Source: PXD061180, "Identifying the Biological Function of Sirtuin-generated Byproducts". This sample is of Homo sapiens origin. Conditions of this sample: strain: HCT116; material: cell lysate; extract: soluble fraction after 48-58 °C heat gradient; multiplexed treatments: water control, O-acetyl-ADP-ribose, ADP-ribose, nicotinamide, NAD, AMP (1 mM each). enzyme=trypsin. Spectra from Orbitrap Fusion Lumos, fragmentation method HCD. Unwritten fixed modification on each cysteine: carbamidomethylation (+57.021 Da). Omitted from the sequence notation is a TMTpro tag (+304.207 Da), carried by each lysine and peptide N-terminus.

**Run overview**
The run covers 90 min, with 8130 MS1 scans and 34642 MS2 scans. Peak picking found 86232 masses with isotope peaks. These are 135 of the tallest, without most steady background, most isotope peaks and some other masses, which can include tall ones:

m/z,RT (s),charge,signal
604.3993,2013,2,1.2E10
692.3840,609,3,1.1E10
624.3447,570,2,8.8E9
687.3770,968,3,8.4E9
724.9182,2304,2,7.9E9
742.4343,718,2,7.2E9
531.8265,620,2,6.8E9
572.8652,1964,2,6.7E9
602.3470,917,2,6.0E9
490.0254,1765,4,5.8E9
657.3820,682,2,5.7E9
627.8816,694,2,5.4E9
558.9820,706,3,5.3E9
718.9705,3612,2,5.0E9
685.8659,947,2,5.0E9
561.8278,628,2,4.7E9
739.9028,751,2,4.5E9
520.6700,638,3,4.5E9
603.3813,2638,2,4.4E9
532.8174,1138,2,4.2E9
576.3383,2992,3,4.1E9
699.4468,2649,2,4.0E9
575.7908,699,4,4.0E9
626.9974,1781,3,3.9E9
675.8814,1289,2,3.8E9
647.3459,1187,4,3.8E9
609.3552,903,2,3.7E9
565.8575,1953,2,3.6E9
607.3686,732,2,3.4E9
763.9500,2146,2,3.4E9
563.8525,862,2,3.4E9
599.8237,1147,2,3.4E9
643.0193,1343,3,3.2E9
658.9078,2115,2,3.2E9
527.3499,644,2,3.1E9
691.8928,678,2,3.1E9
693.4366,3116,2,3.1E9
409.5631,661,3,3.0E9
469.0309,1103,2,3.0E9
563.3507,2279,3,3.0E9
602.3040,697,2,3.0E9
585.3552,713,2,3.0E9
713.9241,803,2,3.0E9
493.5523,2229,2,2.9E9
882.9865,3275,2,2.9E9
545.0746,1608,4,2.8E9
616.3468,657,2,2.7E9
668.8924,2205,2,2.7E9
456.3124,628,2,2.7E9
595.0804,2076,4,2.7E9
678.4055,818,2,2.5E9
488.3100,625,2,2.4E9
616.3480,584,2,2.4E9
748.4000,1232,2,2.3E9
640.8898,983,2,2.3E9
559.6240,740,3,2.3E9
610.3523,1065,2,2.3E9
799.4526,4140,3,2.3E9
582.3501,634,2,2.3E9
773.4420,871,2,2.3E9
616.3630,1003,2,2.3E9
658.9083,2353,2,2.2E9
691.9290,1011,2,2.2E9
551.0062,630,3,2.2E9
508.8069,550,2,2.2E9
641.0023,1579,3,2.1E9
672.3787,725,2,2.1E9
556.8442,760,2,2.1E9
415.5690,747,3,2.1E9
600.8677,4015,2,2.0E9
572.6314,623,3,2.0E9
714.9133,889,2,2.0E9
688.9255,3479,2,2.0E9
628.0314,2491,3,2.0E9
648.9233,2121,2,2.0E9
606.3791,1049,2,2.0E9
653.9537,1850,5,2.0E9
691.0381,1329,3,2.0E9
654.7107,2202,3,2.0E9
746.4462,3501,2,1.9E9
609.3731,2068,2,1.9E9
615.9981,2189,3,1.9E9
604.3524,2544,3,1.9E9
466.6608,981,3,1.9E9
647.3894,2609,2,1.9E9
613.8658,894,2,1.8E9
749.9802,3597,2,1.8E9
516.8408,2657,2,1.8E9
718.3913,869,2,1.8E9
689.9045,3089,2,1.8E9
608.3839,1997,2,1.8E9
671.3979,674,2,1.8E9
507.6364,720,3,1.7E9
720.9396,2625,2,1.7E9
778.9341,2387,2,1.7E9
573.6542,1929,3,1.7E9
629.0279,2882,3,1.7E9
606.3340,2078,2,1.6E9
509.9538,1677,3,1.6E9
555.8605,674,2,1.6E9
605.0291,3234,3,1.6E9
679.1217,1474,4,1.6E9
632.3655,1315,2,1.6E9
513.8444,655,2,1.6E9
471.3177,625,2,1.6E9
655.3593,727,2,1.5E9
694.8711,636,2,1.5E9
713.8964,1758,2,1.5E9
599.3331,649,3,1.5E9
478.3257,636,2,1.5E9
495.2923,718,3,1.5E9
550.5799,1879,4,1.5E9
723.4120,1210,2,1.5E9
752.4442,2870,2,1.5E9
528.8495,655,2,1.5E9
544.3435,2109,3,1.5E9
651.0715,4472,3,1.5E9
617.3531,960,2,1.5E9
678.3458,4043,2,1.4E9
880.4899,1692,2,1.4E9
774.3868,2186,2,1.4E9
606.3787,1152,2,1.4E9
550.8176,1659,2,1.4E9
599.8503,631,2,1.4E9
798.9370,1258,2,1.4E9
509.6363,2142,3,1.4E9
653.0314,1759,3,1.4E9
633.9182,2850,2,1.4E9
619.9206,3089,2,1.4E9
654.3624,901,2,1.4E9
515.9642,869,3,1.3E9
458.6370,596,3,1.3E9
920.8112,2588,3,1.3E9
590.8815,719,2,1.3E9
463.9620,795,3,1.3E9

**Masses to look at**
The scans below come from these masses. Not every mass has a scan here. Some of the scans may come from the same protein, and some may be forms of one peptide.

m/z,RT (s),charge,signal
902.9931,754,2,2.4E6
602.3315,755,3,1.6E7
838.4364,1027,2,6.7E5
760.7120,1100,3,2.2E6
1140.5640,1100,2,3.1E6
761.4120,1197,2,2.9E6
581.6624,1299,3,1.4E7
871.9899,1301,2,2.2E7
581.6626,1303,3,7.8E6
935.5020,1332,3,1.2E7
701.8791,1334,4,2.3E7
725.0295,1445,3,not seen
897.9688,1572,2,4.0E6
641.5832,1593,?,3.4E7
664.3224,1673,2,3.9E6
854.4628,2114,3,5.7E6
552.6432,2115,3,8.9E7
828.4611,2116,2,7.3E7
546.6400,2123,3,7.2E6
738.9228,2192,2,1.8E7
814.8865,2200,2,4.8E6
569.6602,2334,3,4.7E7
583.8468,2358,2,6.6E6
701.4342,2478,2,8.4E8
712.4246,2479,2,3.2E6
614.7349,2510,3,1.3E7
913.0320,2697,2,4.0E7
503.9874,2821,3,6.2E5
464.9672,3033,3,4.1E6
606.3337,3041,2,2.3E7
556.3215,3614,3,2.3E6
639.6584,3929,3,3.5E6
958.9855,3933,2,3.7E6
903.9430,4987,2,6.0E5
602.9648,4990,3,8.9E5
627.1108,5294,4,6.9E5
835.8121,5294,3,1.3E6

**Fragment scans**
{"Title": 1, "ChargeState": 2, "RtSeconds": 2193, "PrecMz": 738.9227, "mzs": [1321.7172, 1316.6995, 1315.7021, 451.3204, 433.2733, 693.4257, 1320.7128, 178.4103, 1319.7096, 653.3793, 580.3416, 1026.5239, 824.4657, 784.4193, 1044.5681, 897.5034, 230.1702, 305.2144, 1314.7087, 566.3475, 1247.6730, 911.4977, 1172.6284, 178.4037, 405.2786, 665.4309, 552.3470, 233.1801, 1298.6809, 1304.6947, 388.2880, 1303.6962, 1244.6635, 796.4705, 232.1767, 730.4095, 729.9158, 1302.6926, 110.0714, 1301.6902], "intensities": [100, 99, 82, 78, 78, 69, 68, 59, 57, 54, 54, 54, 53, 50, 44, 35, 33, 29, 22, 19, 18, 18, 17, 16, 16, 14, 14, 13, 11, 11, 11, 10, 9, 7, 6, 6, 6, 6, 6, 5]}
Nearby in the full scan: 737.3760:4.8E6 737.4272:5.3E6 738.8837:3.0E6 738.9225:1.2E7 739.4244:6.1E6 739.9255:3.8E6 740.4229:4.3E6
Top hit: QFLMSDK (0.99)
Source protein: Beta-arrestin-1 (ARRB1, P49407)
Fragment assignments: tag ion at 305.2144, a1 at 405.2786, b1 at 433.2733, y1 at 451.3204, a2 at 552.3470, y2 at 566.3475, b2 at 580.3416, y3 at 653.3793, a3 at 665.4309, b3 at 693.4257, precursor-H2O²⁺ at 729.9158, precursor-NH3²⁺ at 730.4095, y4 at 784.4193, a4 at 796.4705, b4 at 824.4657, y5 at 897.5034, b5 at 911.4977, b6 at 1026.5239, y6 at 1044.5681

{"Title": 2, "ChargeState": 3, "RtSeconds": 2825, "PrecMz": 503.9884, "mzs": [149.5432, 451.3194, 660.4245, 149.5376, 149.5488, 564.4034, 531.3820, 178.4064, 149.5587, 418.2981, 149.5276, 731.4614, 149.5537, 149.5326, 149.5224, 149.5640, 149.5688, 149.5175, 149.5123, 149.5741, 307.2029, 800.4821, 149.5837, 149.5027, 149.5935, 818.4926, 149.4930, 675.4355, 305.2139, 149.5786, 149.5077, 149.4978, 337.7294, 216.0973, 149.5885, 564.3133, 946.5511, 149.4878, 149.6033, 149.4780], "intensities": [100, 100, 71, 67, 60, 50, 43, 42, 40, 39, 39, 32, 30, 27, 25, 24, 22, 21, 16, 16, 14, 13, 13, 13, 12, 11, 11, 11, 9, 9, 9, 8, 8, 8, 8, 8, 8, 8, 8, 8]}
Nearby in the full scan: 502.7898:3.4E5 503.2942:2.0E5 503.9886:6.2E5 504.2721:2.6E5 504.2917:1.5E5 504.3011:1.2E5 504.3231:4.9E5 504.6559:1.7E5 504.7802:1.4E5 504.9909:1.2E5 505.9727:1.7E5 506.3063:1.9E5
Top hit: ILEASQLK (0.99)
Source protein: DNA-directed RNA polymerase, mitochondrial (POLRMT, O00411)
Fragment assignments: tag ion at 305.2139, b1 at 418.2981, y1 at 451.3194, b2 at 531.3820, y2 at 564.4034, b3 at 660.4245, y3-NH3 at 675.4355, b4 at 731.4614, b5-H2O at 800.4821, b5 at 818.4926, b6 at 946.5511

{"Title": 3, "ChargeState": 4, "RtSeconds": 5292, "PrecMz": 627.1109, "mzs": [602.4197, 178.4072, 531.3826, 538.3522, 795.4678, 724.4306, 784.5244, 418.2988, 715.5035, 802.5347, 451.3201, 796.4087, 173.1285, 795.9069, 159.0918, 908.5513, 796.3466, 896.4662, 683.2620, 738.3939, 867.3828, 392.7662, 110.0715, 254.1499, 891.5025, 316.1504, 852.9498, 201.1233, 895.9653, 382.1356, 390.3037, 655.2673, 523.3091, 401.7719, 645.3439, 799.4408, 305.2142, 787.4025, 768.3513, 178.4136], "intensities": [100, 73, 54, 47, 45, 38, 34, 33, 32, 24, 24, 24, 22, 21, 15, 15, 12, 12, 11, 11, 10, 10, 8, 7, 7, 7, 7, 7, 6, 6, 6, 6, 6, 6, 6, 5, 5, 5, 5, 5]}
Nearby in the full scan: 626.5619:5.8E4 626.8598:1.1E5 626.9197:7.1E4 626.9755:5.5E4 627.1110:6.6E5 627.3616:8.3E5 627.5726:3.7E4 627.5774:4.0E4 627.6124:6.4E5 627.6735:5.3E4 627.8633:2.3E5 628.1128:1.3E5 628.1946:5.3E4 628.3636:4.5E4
Top hit: LIALSIDSVEDHLAWSK (0.99)
Source protein: Peroxiredoxin-6 (PRDX6, P30041)
Fragment assignments: imm H at 110.0715, imm W at 159.0918, int. LS-CO at 173.1285, int. LS at 201.1233, tag ion at 305.2142, int. SID at 316.1504, int. EDH at 382.1356, a1 at 390.3037, b1 at 418.2988, y1 at 451.3201, y6²⁺ at 523.3091, b2 at 531.3826, y2 at 538.3522, b3 at 602.4197, y8²⁺ at 645.3439, b4 at 715.5035, y3 at 724.4306, y10²⁺ at 738.3939, b5-H2O at 784.5244, y4 at 795.4678, y11²⁺ at 795.9069, y11²⁺ isotope at 796.4087, b12²⁺ at 799.4408, b5 at 802.5347, b14²⁺ at 891.5025, y13²⁺ at 895.9653, y13²⁺ isotope at 896.4662, y5 at 908.5513

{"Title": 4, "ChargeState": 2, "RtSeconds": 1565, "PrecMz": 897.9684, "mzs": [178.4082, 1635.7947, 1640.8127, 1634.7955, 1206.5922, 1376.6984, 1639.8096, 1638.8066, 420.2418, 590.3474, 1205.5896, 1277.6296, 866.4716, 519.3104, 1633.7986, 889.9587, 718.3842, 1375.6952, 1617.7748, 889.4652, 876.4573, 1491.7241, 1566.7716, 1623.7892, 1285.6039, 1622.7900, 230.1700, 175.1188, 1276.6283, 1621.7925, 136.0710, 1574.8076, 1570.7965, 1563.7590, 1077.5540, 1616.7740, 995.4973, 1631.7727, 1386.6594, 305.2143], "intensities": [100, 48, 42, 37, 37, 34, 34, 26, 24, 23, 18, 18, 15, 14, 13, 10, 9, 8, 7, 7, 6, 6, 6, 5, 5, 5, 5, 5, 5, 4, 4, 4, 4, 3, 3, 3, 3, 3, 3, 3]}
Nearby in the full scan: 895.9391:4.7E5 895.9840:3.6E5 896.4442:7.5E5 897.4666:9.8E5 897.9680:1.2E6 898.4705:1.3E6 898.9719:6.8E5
Top hit: DVAPNFEANTTVGR (0.85)
Source protein: Peroxiredoxin-6 (PRDX6, P30041)
Fragment assignments: y1 at 175.1188, tag ion at 305.2143, b1 at 420.2418, b2 at 519.3104, b3 at 590.3474, y7 at 718.3842, b7 at 1077.5540, y11 at 1205.5896, y12 at 1276.6283, y13 at 1375.6952

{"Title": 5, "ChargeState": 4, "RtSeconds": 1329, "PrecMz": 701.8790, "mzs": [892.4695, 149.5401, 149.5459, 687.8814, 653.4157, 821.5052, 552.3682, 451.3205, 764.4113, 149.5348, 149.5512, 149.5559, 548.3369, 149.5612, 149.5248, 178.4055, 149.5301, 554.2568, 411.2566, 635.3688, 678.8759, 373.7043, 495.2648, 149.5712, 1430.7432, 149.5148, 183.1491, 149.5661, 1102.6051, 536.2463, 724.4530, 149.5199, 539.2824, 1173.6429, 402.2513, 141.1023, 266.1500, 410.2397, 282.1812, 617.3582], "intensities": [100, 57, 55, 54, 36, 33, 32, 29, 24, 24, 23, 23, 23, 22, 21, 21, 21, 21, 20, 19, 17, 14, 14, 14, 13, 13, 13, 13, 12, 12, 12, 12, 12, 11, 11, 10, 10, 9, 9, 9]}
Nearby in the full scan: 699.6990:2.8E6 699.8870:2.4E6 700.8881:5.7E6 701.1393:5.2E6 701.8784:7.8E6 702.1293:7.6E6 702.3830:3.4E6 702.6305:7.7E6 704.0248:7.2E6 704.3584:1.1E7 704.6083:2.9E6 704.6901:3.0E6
Top hit: ATASEQPLAQEPPASGGSPATTK (0.99)
Source protein: Ladinin-1 (LAD1, O00515)
Fragment assignments: int. PPA at 266.1500, int. PLA at 282.1812, y5-H2O²⁺ at 402.2513, int. QPLA at 410.2397, y5²⁺ at 411.2566, y1 at 451.3205, int. PLAQE at 539.2824, b3 at 548.3369, y2 at 552.3682, b4-H2O at 617.3582, b4 at 635.3688, y3 at 653.4157, y12-H2O²⁺ at 678.8759, y12²⁺ at 687.8814, y4 at 724.4530, b5 at 764.4113, y5 at 821.5052, b6 at 892.4695, b8 at 1102.6051, b9 at 1173.6429, b11 at 1430.7432

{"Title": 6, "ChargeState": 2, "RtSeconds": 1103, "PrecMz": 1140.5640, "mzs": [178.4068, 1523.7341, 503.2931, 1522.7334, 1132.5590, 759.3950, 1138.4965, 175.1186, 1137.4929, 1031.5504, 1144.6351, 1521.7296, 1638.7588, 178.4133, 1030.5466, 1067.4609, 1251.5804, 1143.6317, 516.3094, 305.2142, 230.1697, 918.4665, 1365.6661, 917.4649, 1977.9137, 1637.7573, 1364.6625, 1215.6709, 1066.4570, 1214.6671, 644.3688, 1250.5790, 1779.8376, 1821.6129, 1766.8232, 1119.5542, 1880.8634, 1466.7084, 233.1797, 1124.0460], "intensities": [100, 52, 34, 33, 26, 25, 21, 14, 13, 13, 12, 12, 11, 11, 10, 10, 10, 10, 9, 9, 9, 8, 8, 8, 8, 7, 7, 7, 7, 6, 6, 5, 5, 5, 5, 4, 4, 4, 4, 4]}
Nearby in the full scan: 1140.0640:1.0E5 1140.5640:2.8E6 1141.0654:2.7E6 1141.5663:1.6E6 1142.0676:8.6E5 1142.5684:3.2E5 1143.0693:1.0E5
Top hit: PNQDGTLIASCSNDQTVR (0.99)
Source protein: Platelet-activating factor acetylhydrolase IB subunit beta (PAFAH1B1, P43034)
Fragment assignments: y1 at 175.1186, tag ion at 305.2142, y4 at 503.2931, b2 at 516.3094, b3 at 644.3688, b4 at 759.3950, b6 at 917.4649, b6 isotope at 918.4665, b7 at 1030.5466, b7 isotope at 1031.5504, y9 at 1066.4570, y10 at 1137.4929, b8 at 1143.6317, b8 isotope at 1144.6351, b9 at 1214.6671, b9 isotope at 1215.6709, y11 at 1250.5790, y14 at 1521.7296

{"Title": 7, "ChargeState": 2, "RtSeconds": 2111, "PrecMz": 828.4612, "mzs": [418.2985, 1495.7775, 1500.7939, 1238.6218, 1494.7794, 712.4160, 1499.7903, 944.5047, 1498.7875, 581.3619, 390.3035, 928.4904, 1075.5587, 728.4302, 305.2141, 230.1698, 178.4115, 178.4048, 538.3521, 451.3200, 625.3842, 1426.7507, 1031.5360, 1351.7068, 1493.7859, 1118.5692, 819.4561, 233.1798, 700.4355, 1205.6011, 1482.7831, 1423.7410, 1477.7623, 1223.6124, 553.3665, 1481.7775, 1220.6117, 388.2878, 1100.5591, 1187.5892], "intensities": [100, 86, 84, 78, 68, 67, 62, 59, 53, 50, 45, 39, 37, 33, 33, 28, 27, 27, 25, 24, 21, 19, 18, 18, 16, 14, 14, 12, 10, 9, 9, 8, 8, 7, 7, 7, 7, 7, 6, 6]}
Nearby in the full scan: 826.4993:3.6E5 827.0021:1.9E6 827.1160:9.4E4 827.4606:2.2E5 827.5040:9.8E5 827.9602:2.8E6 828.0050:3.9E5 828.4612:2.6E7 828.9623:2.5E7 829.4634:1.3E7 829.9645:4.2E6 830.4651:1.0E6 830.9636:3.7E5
Top hit: IYFTDSSSK (0.99)
Source protein: Adipocyte plasma membrane-associated protein (APMAP, Q9HDC9)
Fragment assignments: tag ion at 305.2141, a1 at 390.3035, b1 at 418.2985, y1 at 451.3200, y2 at 538.3521, a2 at 553.3665, b2 at 581.3619, y3 at 625.3842, a3 at 700.4355, y4 at 712.4160, b3 at 728.4302, precursor-H2O²⁺ at 819.4561, y6 at 928.4904, b5 at 944.5047, b6 at 1031.5360, y7 at 1075.5587, b7-H2O at 1100.5591, b7 at 1118.5692, b8-H2O at 1187.5892, b8 at 1205.6011, y8-H2O at 1220.6117, y8 at 1238.6218

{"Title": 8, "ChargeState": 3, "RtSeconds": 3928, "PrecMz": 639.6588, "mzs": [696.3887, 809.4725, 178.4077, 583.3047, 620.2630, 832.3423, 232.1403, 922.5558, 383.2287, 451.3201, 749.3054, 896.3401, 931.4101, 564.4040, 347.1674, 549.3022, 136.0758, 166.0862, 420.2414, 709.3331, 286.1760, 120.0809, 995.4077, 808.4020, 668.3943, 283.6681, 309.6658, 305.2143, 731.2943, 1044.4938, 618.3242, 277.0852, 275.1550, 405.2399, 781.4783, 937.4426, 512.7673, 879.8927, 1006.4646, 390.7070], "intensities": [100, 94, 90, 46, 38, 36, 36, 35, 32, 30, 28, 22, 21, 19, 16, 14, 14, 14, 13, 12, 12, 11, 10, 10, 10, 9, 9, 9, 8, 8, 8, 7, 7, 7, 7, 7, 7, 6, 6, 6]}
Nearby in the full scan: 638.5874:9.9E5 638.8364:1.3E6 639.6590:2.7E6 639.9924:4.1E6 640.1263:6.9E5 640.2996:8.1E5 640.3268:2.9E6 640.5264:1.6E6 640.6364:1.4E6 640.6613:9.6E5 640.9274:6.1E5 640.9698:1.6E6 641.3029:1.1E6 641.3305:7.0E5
Top hit: DYLLLVM[Oxidation]EGTDDGR (0.99)
Source protein: Adipocyte plasma membrane-associated protein (APMAP, Q9HDC9)
Fragment assignments: imm Y at 136.0758, y2 at 232.1403, int. M[Oxidation]E at 277.0852, tag ion at 305.2143, y3 at 347.1674, b1 at 420.2414, b2 at 583.3047, precursor-CH4SO³⁺ at 618.3242, y6 at 620.2630, a3 at 668.3943, b3 at 696.3887, y7-H2O at 731.2943, y7 at 749.3054, a4 at 781.4783, b4 at 809.4725, y8-CH4SO at 832.3423, y8 at 896.3401, b5 at 922.5558, y9-CH4SO at 931.4101, y9 at 995.4077, y10-CH4SO at 1044.4938

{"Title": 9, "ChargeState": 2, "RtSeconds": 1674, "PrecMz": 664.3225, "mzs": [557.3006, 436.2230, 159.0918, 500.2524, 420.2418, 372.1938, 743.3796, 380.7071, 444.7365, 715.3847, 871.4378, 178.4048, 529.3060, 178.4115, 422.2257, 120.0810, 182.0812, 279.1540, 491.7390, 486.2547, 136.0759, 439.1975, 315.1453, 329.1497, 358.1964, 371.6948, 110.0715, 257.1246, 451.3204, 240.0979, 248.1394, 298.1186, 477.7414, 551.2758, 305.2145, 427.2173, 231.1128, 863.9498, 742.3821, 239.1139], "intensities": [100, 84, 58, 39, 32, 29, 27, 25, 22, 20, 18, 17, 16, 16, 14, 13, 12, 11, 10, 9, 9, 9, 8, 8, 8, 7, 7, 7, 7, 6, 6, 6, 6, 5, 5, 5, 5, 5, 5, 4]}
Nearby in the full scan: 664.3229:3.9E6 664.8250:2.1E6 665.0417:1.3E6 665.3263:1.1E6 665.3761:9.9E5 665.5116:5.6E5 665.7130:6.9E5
Top hit: DHWQQFY (0.99)
Source protein: F-box only protein 2 (FBXO2, Q9UK22)
Fragment assignments: imm H at 110.0715, imm F at 120.0810, imm Y at 136.0759, imm W at 159.0918, y1 at 182.0812, int. QQ at 257.1246, tag ion at 305.2145, int. WQ at 315.1453, y2 at 329.1497, b1 at 420.2418, b4-H2O²⁺ at 427.2173, b4²⁺ at 436.2230, y3-H2O at 439.1975, b5-NH3²⁺ at 491.7390, b5²⁺ at 500.2524, a2 at 529.3060, b2 at 557.3006, a3 at 715.3847, b3 at 743.3796, b4 at 871.4378

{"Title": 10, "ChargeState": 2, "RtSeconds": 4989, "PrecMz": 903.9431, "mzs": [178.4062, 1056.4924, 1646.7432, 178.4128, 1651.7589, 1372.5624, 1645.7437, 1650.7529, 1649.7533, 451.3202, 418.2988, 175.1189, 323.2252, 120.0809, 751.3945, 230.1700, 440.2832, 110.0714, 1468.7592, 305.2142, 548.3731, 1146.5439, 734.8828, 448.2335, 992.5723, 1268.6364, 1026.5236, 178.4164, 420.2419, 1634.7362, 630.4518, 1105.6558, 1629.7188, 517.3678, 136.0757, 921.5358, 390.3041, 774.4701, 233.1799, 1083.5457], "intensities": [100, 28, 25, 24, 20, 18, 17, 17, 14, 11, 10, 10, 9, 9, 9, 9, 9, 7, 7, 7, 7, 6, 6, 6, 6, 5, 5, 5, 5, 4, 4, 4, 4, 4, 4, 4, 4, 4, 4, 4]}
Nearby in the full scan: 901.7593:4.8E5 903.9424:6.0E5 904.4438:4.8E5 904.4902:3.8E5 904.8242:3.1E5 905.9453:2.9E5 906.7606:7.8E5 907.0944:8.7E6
Top hit: LW[Dioxidation]DFQGFECIR (0.90)
Source protein: Platelet-activating factor acetylhydrolase IB subunit beta (PAFAH1B1, P43034)
Fragment assignments: imm F at 120.0809, y1 at 175.1189, tag ion at 305.2142, a1 at 390.3041, b1 at 418.2988, y3 at 448.2335, b3 at 751.3945, b5 at 1026.5236, y8 at 1056.4924, b6 at 1083.5457, y10-NH3 at 1372.5624

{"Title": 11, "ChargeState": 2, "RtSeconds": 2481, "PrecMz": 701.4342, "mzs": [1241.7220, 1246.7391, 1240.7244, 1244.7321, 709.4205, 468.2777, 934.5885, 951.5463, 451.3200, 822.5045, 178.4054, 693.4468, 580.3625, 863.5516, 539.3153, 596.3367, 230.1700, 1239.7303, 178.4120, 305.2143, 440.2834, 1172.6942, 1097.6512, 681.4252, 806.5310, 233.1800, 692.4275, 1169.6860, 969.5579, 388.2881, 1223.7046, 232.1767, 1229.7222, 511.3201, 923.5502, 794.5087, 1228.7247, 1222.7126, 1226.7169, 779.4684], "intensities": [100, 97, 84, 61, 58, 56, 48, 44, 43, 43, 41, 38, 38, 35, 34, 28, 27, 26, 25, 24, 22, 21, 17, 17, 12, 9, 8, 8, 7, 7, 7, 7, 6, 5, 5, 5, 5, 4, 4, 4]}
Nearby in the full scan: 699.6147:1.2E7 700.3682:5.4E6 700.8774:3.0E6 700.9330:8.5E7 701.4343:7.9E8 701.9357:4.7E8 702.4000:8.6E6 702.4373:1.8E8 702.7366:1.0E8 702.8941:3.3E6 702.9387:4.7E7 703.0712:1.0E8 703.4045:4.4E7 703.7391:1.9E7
Top hit: YAGLLEK (0.99)
Source protein: Platelet-activating factor acetylhydrolase IB subunit beta (PAFAH1B1, P43034)
Fragment assignments: tag ion at 305.2143, a1 at 440.2834, y1 at 451.3200, b1 at 468.2777, a2 at 511.3201, b2 at 539.3153, y2 at 580.3625, b3 at 596.3367, a4 at 681.4252, precursor-H2O²⁺ at 692.4275, y3 at 693.4468, b4 at 709.4205, a5 at 794.5087, y4 at 806.5310, b5 at 822.5045, y5 at 863.5516, a6 at 923.5502, y6 at 934.5885, b6 at 951.5463

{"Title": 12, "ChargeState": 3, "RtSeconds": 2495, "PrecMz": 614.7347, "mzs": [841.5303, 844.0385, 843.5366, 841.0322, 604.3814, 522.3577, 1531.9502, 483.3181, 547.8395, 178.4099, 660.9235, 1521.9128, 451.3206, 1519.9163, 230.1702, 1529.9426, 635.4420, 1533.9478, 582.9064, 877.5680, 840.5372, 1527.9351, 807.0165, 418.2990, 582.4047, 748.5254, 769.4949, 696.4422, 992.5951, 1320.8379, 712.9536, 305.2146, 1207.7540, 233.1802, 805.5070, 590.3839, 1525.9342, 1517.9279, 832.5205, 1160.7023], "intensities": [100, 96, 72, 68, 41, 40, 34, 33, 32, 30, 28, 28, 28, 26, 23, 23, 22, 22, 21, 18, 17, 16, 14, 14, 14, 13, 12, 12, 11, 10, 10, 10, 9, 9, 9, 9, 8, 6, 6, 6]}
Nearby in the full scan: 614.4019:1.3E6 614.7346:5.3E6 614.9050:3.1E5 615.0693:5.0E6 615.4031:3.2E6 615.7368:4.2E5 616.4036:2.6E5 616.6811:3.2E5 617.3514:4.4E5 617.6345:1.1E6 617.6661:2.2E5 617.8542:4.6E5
Top hit: LKDELIAK (0.99)
Source protein: N(6)-adenosine-methyltransferase non-catalytic subunit METTL14 (METTL14, Q9HCE5)
Fragment assignments: tag ion at 305.2146, b1 at 418.2990, y1 at 451.3206, b3²⁺ at 483.3181, y2 at 522.3577, b4²⁺ at 547.8395, b5²⁺ at 604.3814, y3 at 635.4420, b6²⁺ at 660.9235, b7²⁺ at 696.4422, y7²⁺ at 712.9536, y4 at 748.5254, y5 at 877.5680, y6 at 992.5951, b5 at 1207.7540, b6 at 1320.8379

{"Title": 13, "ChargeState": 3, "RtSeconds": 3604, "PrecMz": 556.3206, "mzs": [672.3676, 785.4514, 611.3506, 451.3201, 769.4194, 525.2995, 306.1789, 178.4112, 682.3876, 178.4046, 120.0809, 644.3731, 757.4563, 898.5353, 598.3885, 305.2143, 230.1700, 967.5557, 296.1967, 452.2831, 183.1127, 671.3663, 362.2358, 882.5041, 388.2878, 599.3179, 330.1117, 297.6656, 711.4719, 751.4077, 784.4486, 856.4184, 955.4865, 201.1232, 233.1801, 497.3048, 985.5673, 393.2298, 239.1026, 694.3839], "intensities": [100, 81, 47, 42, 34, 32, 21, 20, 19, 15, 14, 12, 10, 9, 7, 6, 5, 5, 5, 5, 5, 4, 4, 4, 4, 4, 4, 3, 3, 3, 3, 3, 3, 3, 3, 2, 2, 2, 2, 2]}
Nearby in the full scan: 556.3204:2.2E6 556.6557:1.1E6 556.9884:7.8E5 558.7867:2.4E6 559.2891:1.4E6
Top hit: GYFLISACK (0.99)
Source protein: Serine-threonine kinase receptor-associated protein (STRAP, Q9Y3F4)
Fragment assignments: imm F at 120.0809, int. IS-H2O at 183.1127, int. IS at 201.1232, y2-NH3²⁺ at 297.6656, tag ion at 305.2143, y2²⁺ at 306.1789, b1 at 362.2358, y1 at 451.3201, a2 at 497.3048, b2 at 525.2995, y2 at 611.3506, a3 at 644.3731, b3 at 672.3676, y3 at 682.3876, y4-H2O at 751.4077, a4 at 757.4563, y4 at 769.4194, b4 at 785.4514, y5 at 882.5041, b5 at 898.5353, b6-H2O at 967.5557, b6 at 985.5673

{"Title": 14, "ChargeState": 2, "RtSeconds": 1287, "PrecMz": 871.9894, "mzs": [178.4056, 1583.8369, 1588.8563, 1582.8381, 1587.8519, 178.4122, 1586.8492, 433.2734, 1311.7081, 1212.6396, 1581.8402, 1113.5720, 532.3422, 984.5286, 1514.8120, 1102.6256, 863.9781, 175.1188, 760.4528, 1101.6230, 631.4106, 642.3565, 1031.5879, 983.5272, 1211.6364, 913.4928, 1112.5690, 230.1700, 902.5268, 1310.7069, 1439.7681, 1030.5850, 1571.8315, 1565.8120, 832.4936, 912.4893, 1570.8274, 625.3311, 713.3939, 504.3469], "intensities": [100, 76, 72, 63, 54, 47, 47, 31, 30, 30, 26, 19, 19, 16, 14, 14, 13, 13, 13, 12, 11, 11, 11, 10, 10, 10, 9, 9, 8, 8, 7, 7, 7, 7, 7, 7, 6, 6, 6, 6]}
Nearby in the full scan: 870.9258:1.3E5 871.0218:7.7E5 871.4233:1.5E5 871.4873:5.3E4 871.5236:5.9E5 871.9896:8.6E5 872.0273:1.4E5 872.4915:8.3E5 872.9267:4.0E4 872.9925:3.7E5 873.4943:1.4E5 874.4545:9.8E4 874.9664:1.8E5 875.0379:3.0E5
Top hit: QVVEAAQAPIQER (0.99)
Source protein: Ladinin-1 (LAD1, O00515)
Fragment assignments: y1 at 175.1188, b1 at 433.2734, a2 at 504.3469, b2 at 532.3422, y5-NH3 at 625.3311, b3 at 631.4106, y5 at 642.3565, y6 at 713.3939, b4 at 760.4528, b6 at 902.5268, y8 at 912.4893, y9 at 983.5272, b7 at 1030.5850, b8 at 1101.6230, b8 isotope at 1102.6256, y10 at 1112.5690, y11 at 1211.6364, y12 at 1310.7069

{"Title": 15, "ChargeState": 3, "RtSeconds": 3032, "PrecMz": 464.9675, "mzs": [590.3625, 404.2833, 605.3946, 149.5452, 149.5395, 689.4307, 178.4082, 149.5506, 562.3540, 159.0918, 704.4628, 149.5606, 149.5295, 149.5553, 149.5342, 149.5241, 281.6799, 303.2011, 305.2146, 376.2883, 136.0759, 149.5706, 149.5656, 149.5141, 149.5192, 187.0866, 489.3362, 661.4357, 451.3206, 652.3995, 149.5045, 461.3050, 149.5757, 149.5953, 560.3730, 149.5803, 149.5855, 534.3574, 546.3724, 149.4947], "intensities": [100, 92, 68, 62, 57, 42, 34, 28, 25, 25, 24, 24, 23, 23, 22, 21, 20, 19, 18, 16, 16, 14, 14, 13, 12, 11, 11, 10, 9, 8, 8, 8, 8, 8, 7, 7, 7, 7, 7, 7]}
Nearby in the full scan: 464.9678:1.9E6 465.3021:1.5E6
Top hit: VWVVAT[Dehydrated]K (0.90)
Source protein: Platelet-activating factor acetylhydrolase IB subunit beta (PAFAH1B1, P43034)
Fragment assignments: imm W at 159.0918, y3²⁺ at 303.2011, tag ion at 305.2146, a1 at 376.2883, b1 at 404.2833, y1 at 451.3206, y2 at 534.3574, b2 at 590.3625, y3 at 605.3946, a3 at 661.4357, b3 at 689.4307, y4 at 704.4628

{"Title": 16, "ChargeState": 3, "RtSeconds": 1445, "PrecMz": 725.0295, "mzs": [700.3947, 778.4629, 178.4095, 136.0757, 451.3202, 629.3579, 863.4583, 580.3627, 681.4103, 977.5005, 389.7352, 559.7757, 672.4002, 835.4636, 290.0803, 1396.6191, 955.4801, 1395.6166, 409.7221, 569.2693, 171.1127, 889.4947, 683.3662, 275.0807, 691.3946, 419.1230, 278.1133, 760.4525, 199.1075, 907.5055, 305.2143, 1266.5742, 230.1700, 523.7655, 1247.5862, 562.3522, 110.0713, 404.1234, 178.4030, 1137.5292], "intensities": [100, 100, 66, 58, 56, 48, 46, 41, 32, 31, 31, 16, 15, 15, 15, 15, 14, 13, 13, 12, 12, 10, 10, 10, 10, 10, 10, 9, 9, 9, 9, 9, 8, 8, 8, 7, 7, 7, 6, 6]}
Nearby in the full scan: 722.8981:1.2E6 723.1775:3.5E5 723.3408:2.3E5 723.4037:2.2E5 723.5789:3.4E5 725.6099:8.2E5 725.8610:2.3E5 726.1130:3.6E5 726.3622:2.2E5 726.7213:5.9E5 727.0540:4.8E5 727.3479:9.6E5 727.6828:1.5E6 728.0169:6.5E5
Top hit: D[Dehydrated]INAYNCEEPTEK (0.85)
Source protein: Peroxiredoxin-6 (PRDX6, P30041)
Fragment assignments: imm Y at 136.0757, int. PT-CO at 171.1127, int. PT at 199.1075, int. NC at 275.0807, int. YN at 278.1133, int. CE at 290.0803, tag ion at 305.2143, y4²⁺ at 389.7352, int. NCE at 404.1234, int. CEE at 419.1230, y1 at 451.3202, y2-H2O at 562.3522, y2 at 580.3627, b3 at 629.3579, a4 at 672.4002, y3 at 681.4103, b4-NH3 at 683.3662, b4 at 700.3947, y4-H2O at 760.4525, y4 at 778.4629, a5 at 835.4636, b5 at 863.4583, y5-H2O at 889.4947, y5 at 907.5055, b6 at 977.5005, b7 at 1137.5292, b8 at 1266.5742, b9 at 1395.6166, b9 isotope at 1396.6191

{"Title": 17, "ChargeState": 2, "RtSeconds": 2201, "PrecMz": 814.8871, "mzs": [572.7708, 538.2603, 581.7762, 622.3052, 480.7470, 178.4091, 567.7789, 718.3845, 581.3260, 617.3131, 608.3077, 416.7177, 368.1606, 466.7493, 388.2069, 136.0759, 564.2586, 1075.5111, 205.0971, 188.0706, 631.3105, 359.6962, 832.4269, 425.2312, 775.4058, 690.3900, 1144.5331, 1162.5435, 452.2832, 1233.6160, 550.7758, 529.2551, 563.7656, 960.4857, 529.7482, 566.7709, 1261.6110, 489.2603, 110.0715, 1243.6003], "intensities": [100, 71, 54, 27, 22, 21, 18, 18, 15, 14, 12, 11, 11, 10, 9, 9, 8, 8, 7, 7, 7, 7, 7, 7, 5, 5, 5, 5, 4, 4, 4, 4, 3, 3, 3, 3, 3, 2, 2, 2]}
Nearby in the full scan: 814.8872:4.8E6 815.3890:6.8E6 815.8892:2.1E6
Top hit: FEHGGQDSVYW (0.99)
Source protein: F-box only protein 2 (FBXO2, Q9UK22)
Fragment assignments: imm H at 110.0715, imm Y at 136.0759, y1 at 205.0971, y2 at 368.1606, b5²⁺ at 416.7177, b1 at 452.2832, b6²⁺ at 480.7470, b7-H2O²⁺ at 529.2551, b7-NH3²⁺ at 529.7482, b7²⁺ at 538.2603, b8-H2O²⁺ at 572.7708, b2 at 581.3260, b8²⁺ at 581.7762, b9-H2O²⁺ at 622.3052, b9²⁺ at 631.3105, a3 at 690.3900, b3 at 718.3845, b4 at 775.4058, b5 at 832.4269, b6 at 960.4857, b7 at 1075.5111, b8-H2O at 1144.5331, b8 at 1162.5435, a9 at 1233.6160, b9-H2O at 1243.6003, b9 at 1261.6110

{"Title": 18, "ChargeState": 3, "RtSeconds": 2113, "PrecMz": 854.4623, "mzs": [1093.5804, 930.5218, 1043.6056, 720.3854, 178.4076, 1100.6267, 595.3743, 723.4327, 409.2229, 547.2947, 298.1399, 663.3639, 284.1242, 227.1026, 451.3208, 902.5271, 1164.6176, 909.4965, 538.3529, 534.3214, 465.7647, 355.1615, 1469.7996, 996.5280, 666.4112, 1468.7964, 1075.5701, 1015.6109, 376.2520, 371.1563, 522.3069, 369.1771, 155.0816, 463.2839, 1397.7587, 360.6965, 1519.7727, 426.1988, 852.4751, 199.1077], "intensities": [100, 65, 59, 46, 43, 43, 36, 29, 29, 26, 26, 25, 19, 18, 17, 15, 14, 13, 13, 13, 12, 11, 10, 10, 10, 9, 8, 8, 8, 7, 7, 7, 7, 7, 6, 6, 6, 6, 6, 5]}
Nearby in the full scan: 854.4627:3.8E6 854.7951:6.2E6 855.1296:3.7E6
Top hit: ASAEGPLLGPEAAPSGEGAGSK (0.99)
Source protein: Protein cholesin (CHLSN, Q9BRJ6)
Fragment assignments: int. GP at 155.0816, int. PE-CO at 199.1077, int. PE at 227.1026, int. EGP at 284.1242, int. PEA at 298.1399, int. AEGP at 355.1615, int. PEAA at 369.1771, int. PSGE at 371.1563, b1 at 376.2520, y1 at 451.3208, b2 at 463.2839, b3 at 534.3214, y2 at 538.3529, y9²⁺ at 547.2947, y3 at 595.3743, b4 at 663.3639, y4 at 666.4112, b5 at 720.3854, y5 at 723.4327, y6 at 852.4751, a7 at 902.5271, y7 at 909.4965, b7 at 930.5218, y8 at 996.5280, a8 at 1015.6109, b8 at 1043.6056, y9-H2O at 1075.5701, y9 at 1093.5804, b9 at 1100.6267, y10 at 1164.6176, b12 at 1397.7587, b13 at 1468.7964, b13 isotope at 1469.7996

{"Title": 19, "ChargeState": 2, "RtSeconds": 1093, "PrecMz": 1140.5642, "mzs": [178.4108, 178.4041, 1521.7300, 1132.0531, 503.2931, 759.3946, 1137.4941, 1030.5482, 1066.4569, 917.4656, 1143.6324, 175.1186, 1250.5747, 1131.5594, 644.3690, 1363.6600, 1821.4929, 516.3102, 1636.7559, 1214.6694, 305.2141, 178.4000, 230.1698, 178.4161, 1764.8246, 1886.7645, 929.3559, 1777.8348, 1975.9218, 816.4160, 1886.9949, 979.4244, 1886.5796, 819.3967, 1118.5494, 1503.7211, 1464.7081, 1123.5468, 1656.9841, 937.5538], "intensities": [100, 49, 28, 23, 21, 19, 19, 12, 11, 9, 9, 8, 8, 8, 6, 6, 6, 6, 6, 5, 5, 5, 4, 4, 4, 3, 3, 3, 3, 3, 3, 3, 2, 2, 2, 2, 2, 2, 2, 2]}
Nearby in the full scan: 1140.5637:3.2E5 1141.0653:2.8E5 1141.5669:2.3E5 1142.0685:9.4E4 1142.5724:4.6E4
The same precursor as scan 6 and at about the same time. Recurring here: scan 6's b8, b9, y1, y4, y9, y10, y11 and y14.
Top hit: PNQDGTLIASCSNDQTVR (0.99)
Source protein: Platelet-activating factor acetylhydrolase IB subunit beta (PAFAH1B1, P43034)
Fragment assignments: y1 at 175.1186, tag ion at 305.2141, y4 at 503.2931, b2 at 516.3102, b3 at 644.3690, b4 at 759.3946, b5 at 816.4160, y7 at 819.3967, b6 at 917.4656, y8 at 979.4244, b7 at 1030.5482, y9 at 1066.4569, precursor-H2O²⁺ at 1131.5594, precursor-NH3²⁺ at 1132.0531, y10 at 1137.4941, b8 at 1143.6324, b9 at 1214.6694, y11 at 1250.5747, y12 at 1363.6600, y13 at 1464.7081, y14-H2O at 1503.7211, y14 at 1521.7300, y15 at 1636.7559, y16 at 1764.8246, b14 at 1777.8348

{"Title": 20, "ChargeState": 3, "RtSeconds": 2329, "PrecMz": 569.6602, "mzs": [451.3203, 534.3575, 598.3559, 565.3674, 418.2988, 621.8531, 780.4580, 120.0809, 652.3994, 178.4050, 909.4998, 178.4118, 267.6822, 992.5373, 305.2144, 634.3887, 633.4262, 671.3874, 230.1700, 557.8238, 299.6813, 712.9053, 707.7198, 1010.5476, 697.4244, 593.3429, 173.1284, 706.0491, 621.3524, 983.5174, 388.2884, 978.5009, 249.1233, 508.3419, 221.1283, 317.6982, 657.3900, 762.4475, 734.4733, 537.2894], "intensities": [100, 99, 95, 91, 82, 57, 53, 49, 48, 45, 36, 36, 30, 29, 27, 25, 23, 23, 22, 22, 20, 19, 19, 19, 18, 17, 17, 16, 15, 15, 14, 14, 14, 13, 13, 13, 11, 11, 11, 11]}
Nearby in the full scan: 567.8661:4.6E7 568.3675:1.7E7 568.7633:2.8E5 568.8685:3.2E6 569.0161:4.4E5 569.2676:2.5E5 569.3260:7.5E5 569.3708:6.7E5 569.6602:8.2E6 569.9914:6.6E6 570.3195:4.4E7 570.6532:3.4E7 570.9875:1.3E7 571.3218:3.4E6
Top hit: LFSQETVM[Oxidation]K (0.99)
Source protein: Adipocyte plasma membrane-associated protein (APMAP, Q9HDC9)
Fragment assignments: imm F at 120.0809, y2-CH4SO²⁺ at 267.6822, y2²⁺ at 299.6813, tag ion at 305.2144, b1 at 418.2988, y1 at 451.3203, y2-CH4SO at 534.3575, b2 at 565.3674, y2 at 598.3559, y3-CH4SO at 633.4262, b3-H2O at 634.3887, b3 at 652.3994, y3 at 697.4244, y4-CH4SO at 734.4733, b4-H2O at 762.4475, b4 at 780.4580, b5 at 909.4998, b6-H2O at 992.5373, b6 at 1010.5476

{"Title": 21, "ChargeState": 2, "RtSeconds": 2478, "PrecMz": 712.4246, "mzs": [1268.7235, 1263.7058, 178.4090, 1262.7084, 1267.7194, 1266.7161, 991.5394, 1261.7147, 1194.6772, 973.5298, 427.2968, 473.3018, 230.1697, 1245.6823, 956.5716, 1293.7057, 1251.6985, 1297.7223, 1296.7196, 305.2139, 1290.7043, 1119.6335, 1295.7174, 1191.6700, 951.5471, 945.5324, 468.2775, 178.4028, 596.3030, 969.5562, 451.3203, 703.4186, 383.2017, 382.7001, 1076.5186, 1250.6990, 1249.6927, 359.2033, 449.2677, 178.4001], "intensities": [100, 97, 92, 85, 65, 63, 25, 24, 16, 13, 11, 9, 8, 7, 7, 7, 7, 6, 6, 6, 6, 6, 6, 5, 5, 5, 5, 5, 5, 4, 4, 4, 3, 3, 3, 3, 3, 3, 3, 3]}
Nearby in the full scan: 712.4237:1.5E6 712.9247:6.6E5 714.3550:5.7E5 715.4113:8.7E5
Top hit: unknown

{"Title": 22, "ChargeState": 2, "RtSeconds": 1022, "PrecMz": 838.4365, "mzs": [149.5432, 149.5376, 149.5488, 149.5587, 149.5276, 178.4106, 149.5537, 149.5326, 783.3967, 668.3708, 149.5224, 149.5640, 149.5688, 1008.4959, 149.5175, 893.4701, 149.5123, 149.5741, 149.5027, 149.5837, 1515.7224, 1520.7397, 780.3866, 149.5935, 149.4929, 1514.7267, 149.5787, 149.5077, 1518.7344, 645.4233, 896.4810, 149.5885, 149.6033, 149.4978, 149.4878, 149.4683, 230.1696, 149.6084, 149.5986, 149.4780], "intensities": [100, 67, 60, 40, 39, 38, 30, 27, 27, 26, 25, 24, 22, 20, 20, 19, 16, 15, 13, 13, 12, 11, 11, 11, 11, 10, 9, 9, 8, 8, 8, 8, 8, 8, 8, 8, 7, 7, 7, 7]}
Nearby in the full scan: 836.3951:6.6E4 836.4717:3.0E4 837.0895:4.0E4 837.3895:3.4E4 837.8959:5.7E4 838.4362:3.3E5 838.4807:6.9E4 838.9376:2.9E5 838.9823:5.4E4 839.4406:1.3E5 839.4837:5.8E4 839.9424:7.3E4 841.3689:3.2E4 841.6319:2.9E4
Top hit: CESVIN[Deamidated]GCK (0.50)
Source protein: Neurogenic locus notch homolog protein 1 (NOTCH1, P46531), if the peptide is right
Fragment assignments: y3 at 668.3708, b4 at 780.3866, y4 at 783.3967, b5 at 893.4701, y5 at 896.4810, b6 at 1008.4959

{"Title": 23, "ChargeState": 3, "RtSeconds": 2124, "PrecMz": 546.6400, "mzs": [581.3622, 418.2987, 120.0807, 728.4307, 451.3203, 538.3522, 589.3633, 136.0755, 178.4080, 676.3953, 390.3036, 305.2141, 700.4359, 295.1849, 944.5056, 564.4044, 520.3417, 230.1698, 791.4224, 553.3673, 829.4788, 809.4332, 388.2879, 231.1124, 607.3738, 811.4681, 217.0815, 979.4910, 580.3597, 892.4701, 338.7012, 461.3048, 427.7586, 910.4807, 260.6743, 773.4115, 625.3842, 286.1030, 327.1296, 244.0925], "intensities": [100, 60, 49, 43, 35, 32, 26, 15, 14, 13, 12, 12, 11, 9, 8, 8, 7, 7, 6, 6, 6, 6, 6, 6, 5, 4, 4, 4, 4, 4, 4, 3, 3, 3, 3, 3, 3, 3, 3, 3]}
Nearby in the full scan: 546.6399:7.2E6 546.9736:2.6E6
Top hit: IYFTDS[Dehydrated]SSK (0.45) or IYFTDSS[Dehydrated]SK (0.40) or IYFTDSSS[Dehydrated]K (0.05)
Too few site-determining ions to place the modification firmly.
Source protein: Adipocyte plasma membrane-associated protein (APMAP, Q9HDC9)
Fragment assignments, taking the likeliest candidate: imm F at 120.0807, imm Y at 136.0755, int. TD at 217.0815, int. S[Dehydrated]SS at 244.0925, y2-H2O²⁺ at 260.6743, int. TDS[Dehydrated] at 286.1030, tag ion at 305.2141, y4-H2O²⁺ at 338.7012, a1 at 390.3036, b1 at 418.2987, y1 at 451.3203, y2-H2O at 520.3417, y2 at 538.3522, a2 at 553.3673, b2 at 581.3622, y3-H2O at 607.3738, y3 at 625.3842, y4-H2O at 676.3953, a3 at 700.4359, b3 at 728.4307, y5-H2O at 791.4224, y5 at 809.4332, b4-H2O at 811.4681, b4 at 829.4788, y6-H2O at 892.4701, y6 at 910.4807, b5 at 944.5056

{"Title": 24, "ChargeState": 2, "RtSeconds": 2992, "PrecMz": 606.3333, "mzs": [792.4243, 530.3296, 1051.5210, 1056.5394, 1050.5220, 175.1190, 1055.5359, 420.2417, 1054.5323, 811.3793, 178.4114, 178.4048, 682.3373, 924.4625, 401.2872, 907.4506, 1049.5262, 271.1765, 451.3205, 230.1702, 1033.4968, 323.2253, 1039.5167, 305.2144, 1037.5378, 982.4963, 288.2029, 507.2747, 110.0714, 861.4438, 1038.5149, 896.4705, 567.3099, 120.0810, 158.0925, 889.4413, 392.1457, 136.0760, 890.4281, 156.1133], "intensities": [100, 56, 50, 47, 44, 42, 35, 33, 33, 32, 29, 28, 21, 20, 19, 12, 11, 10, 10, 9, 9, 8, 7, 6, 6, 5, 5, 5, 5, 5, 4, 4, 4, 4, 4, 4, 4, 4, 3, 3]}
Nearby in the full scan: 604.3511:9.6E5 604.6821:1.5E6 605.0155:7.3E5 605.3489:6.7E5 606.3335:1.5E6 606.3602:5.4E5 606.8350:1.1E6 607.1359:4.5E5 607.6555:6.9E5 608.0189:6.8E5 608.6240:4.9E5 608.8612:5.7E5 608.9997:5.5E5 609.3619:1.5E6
Top hit: N[Deamidated]FDEILR (0.99)
Source protein: Peroxiredoxin-6 (PRDX6, P30041)
Fragment assignments: imm F at 120.0810, y1-NH3 at 158.0925, y1 at 175.1190, y2-NH3 at 271.1765, y2 at 288.2029, tag ion at 305.2144, int. FDE at 392.1457, y3 at 401.2872, b1 at 420.2417, y4 at 530.3296, b2 at 567.3099, b3 at 682.3373, y6 at 792.4243, b4 at 811.3793, a5 at 896.4705, b5 at 924.4625, b6 at 1037.5378

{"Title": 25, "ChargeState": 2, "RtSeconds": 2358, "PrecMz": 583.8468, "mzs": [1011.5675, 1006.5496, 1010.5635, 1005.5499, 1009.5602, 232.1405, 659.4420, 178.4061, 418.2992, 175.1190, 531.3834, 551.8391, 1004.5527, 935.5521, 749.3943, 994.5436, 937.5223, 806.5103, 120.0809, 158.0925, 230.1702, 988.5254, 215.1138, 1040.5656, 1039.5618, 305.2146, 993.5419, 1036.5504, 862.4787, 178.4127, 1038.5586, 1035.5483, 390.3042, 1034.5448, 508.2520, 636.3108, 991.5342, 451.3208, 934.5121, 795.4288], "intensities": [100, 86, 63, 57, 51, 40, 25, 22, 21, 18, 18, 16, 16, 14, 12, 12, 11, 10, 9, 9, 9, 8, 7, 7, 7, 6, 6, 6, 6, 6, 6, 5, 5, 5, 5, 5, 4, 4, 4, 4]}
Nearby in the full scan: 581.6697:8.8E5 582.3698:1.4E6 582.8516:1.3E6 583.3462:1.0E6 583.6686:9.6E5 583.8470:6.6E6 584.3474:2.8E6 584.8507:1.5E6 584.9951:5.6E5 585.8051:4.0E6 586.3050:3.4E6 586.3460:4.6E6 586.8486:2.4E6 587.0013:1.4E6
Top hit: LLQFEGR (0.99)
Source protein: Cyclin-dependent kinase 16 (CDK16, Q00536)
Fragment assignments: imm F at 120.0809, y1-NH3 at 158.0925, y1 at 175.1190, y2-NH3 at 215.1138, y2 at 232.1405, tag ion at 305.2146, a1 at 390.3042, b1 at 418.2992, y4 at 508.2520, b2 at 531.3834, y5 at 636.3108, b3 at 659.4420, y6 at 749.3943, b4 at 806.5103, b5 at 935.5521

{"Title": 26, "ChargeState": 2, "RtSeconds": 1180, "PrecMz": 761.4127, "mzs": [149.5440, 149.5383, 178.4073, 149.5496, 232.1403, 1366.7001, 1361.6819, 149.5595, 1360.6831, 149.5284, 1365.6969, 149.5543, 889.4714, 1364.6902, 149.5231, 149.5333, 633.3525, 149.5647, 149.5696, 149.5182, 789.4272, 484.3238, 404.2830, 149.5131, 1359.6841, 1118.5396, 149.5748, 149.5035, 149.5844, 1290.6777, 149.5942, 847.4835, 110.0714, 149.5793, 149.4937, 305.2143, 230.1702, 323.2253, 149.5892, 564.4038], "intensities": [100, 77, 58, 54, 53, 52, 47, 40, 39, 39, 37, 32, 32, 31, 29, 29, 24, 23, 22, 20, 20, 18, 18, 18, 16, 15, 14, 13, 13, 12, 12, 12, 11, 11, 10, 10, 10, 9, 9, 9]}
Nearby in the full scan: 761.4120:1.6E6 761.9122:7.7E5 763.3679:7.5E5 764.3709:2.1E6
Top hit: VNDLTVTQDGR (0.55)
Source protein: Adipocyte plasma membrane-associated protein (APMAP, Q9HDC9), if the peptide is right
Fragment assignments: y2 at 232.1403, tag ion at 305.2143, b1 at 404.2830, b3 at 633.3525, b5 at 847.4835, y8 at 889.4714, y10 at 1118.5396, b9 at 1290.6777

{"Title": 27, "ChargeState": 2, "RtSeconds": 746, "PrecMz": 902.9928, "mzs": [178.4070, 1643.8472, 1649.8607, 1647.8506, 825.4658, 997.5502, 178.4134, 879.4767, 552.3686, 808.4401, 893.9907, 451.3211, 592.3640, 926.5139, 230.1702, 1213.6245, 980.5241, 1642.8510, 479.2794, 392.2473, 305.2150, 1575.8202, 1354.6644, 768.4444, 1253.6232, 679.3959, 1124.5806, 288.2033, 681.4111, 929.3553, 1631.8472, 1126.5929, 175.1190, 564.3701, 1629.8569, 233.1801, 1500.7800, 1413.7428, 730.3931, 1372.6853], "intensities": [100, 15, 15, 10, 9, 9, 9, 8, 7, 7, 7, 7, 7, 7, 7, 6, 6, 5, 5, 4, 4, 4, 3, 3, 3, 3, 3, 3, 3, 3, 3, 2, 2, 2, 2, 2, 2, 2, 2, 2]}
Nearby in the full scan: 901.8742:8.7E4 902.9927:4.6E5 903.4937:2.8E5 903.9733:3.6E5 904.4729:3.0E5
Top hit: SSISEATGSETK (0.99)
Source protein: Platelet-activating factor acetylhydrolase IB subunit beta (PAFAH1B1, P43034)
Fragment assignments: tag ion at 305.2150, b1 at 392.2473, y1 at 451.3211, b2 at 479.2794, y2 at 552.3686, a3 at 564.3701, b3 at 592.3640, b4 at 679.3959, y3 at 681.4111, y4 at 768.4444, b5 at 808.4401, y5 at 825.4658, b6 at 879.4767, precursor-H2O²⁺ at 893.9907, y6 at 926.5139, b7 at 980.5241, y7 at 997.5502, b9 at 1124.5806, y8 at 1126.5929, y9 at 1213.6245, b10 at 1253.6232, b11 at 1354.6644, y11 at 1413.7428

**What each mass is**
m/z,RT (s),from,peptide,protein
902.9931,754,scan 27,SSISEATGSETK,PAFAH1B1
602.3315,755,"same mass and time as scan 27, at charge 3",SSISEATGSETK,PAFAH1B1
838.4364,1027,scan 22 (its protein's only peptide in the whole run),CESVIN[Deamidated]GCK (only a guess),"NOTCH1, if the peptide is right (rests on one peptide)"
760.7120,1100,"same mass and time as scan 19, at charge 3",PNQDGTLIASCSNDQTVR,PAFAH1B1
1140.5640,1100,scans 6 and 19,PNQDGTLIASCSNDQTVR,PAFAH1B1
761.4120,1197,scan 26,VNDLTVTQDGR (uncertain),"APMAP, if the peptide is right"
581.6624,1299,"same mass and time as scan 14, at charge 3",QVVEAAQAPIQER,LAD1
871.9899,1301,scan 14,QVVEAAQAPIQER,LAD1
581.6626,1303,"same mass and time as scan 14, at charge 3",QVVEAAQAPIQER,LAD1
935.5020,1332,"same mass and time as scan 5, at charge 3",ATASEQPLAQEPPASGGSPATTK,LAD1
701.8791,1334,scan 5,ATASEQPLAQEPPASGGSPATTK,LAD1
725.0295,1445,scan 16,D[Dehydrated]INAYNCEEPTEK,PRDX6
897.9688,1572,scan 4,DVAPNFEANTTVGR,PRDX6
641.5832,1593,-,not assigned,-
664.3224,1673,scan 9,DHWQQFY,FBXO2
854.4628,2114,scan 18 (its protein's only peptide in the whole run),ASAEGPLLGPEAAPSGEGAGSK,CHLSN (rests on one peptide)
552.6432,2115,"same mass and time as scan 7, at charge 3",IYFTDSSSK,APMAP
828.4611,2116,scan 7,IYFTDSSSK,APMAP
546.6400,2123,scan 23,IYFTDS[Dehydrated]SSK (site uncertain),APMAP
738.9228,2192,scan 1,QFLMSDK,ARRB1
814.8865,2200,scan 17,FEHGGQDSVYW,FBXO2
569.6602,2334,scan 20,LFSQETVM[Oxidation]K,APMAP
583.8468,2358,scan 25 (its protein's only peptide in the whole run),LLQFEGR,CDK16 (rests on one peptide)
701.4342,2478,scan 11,YAGLLEK,PAFAH1B1
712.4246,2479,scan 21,not assigned,-
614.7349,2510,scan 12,LKDELIAK,METTL14
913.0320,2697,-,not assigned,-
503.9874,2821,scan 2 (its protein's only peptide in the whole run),ILEASQLK,POLRMT (rests on one peptide)
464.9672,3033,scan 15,VWVVAT[Dehydrated]K,PAFAH1B1
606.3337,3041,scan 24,N[Deamidated]FDEILR,PRDX6
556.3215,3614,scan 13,GYFLISACK,STRAP
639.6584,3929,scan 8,DYLLLVM[Oxidation]EGTDDGR,APMAP
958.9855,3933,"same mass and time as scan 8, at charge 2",DYLLLVM[Oxidation]EGTDDGR,APMAP
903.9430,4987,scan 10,LW[Dioxidation]DFQGFECIR,PAFAH1B1
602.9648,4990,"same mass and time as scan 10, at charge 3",LW[Dioxidation]DFQGFECIR,PAFAH1B1
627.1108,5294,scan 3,LIALSIDSVEDHLAWSK,PRDX6
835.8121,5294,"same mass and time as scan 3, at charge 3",LIALSIDSVEDHLAWSK,PRDX6

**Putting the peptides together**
- Scans 3, 4, 16 and 24: 4 peptides of Peroxiredoxin-6 (PRDX6, P30041). These scans cover residues 9-22, 68-97 and 156-162 of its 224 residues.
- Scans 5 and 14: 2 peptides of Ladinin-1 (LAD1, O00515). These scans cover residues 100-112 and 284-306 of its 517 residues.
- Scans 6, 10, 11, 15, 19 and 27: 5 peptides of Platelet-activating factor acetylhydrolase IB subunit beta (PAFAH1B1, P43034). These scans cover residues 47-53, 176-186, 242-266 and 291-302 of its 410 residues.
- Scans 7, 8, 20 and 23: 3 peptides of Adipocyte plasma membrane-associated protein (APMAP, Q9HDC9). These scans cover residues 212-220, 225-238 and 348-356 of its 416 residues. Scan 26 may belong here too.
- Scans 9 and 17: 2 peptides of F-box only protein 2 (FBXO2, Q9UK22). These scans cover residues 108-114 and 269-279 of its 296 residues.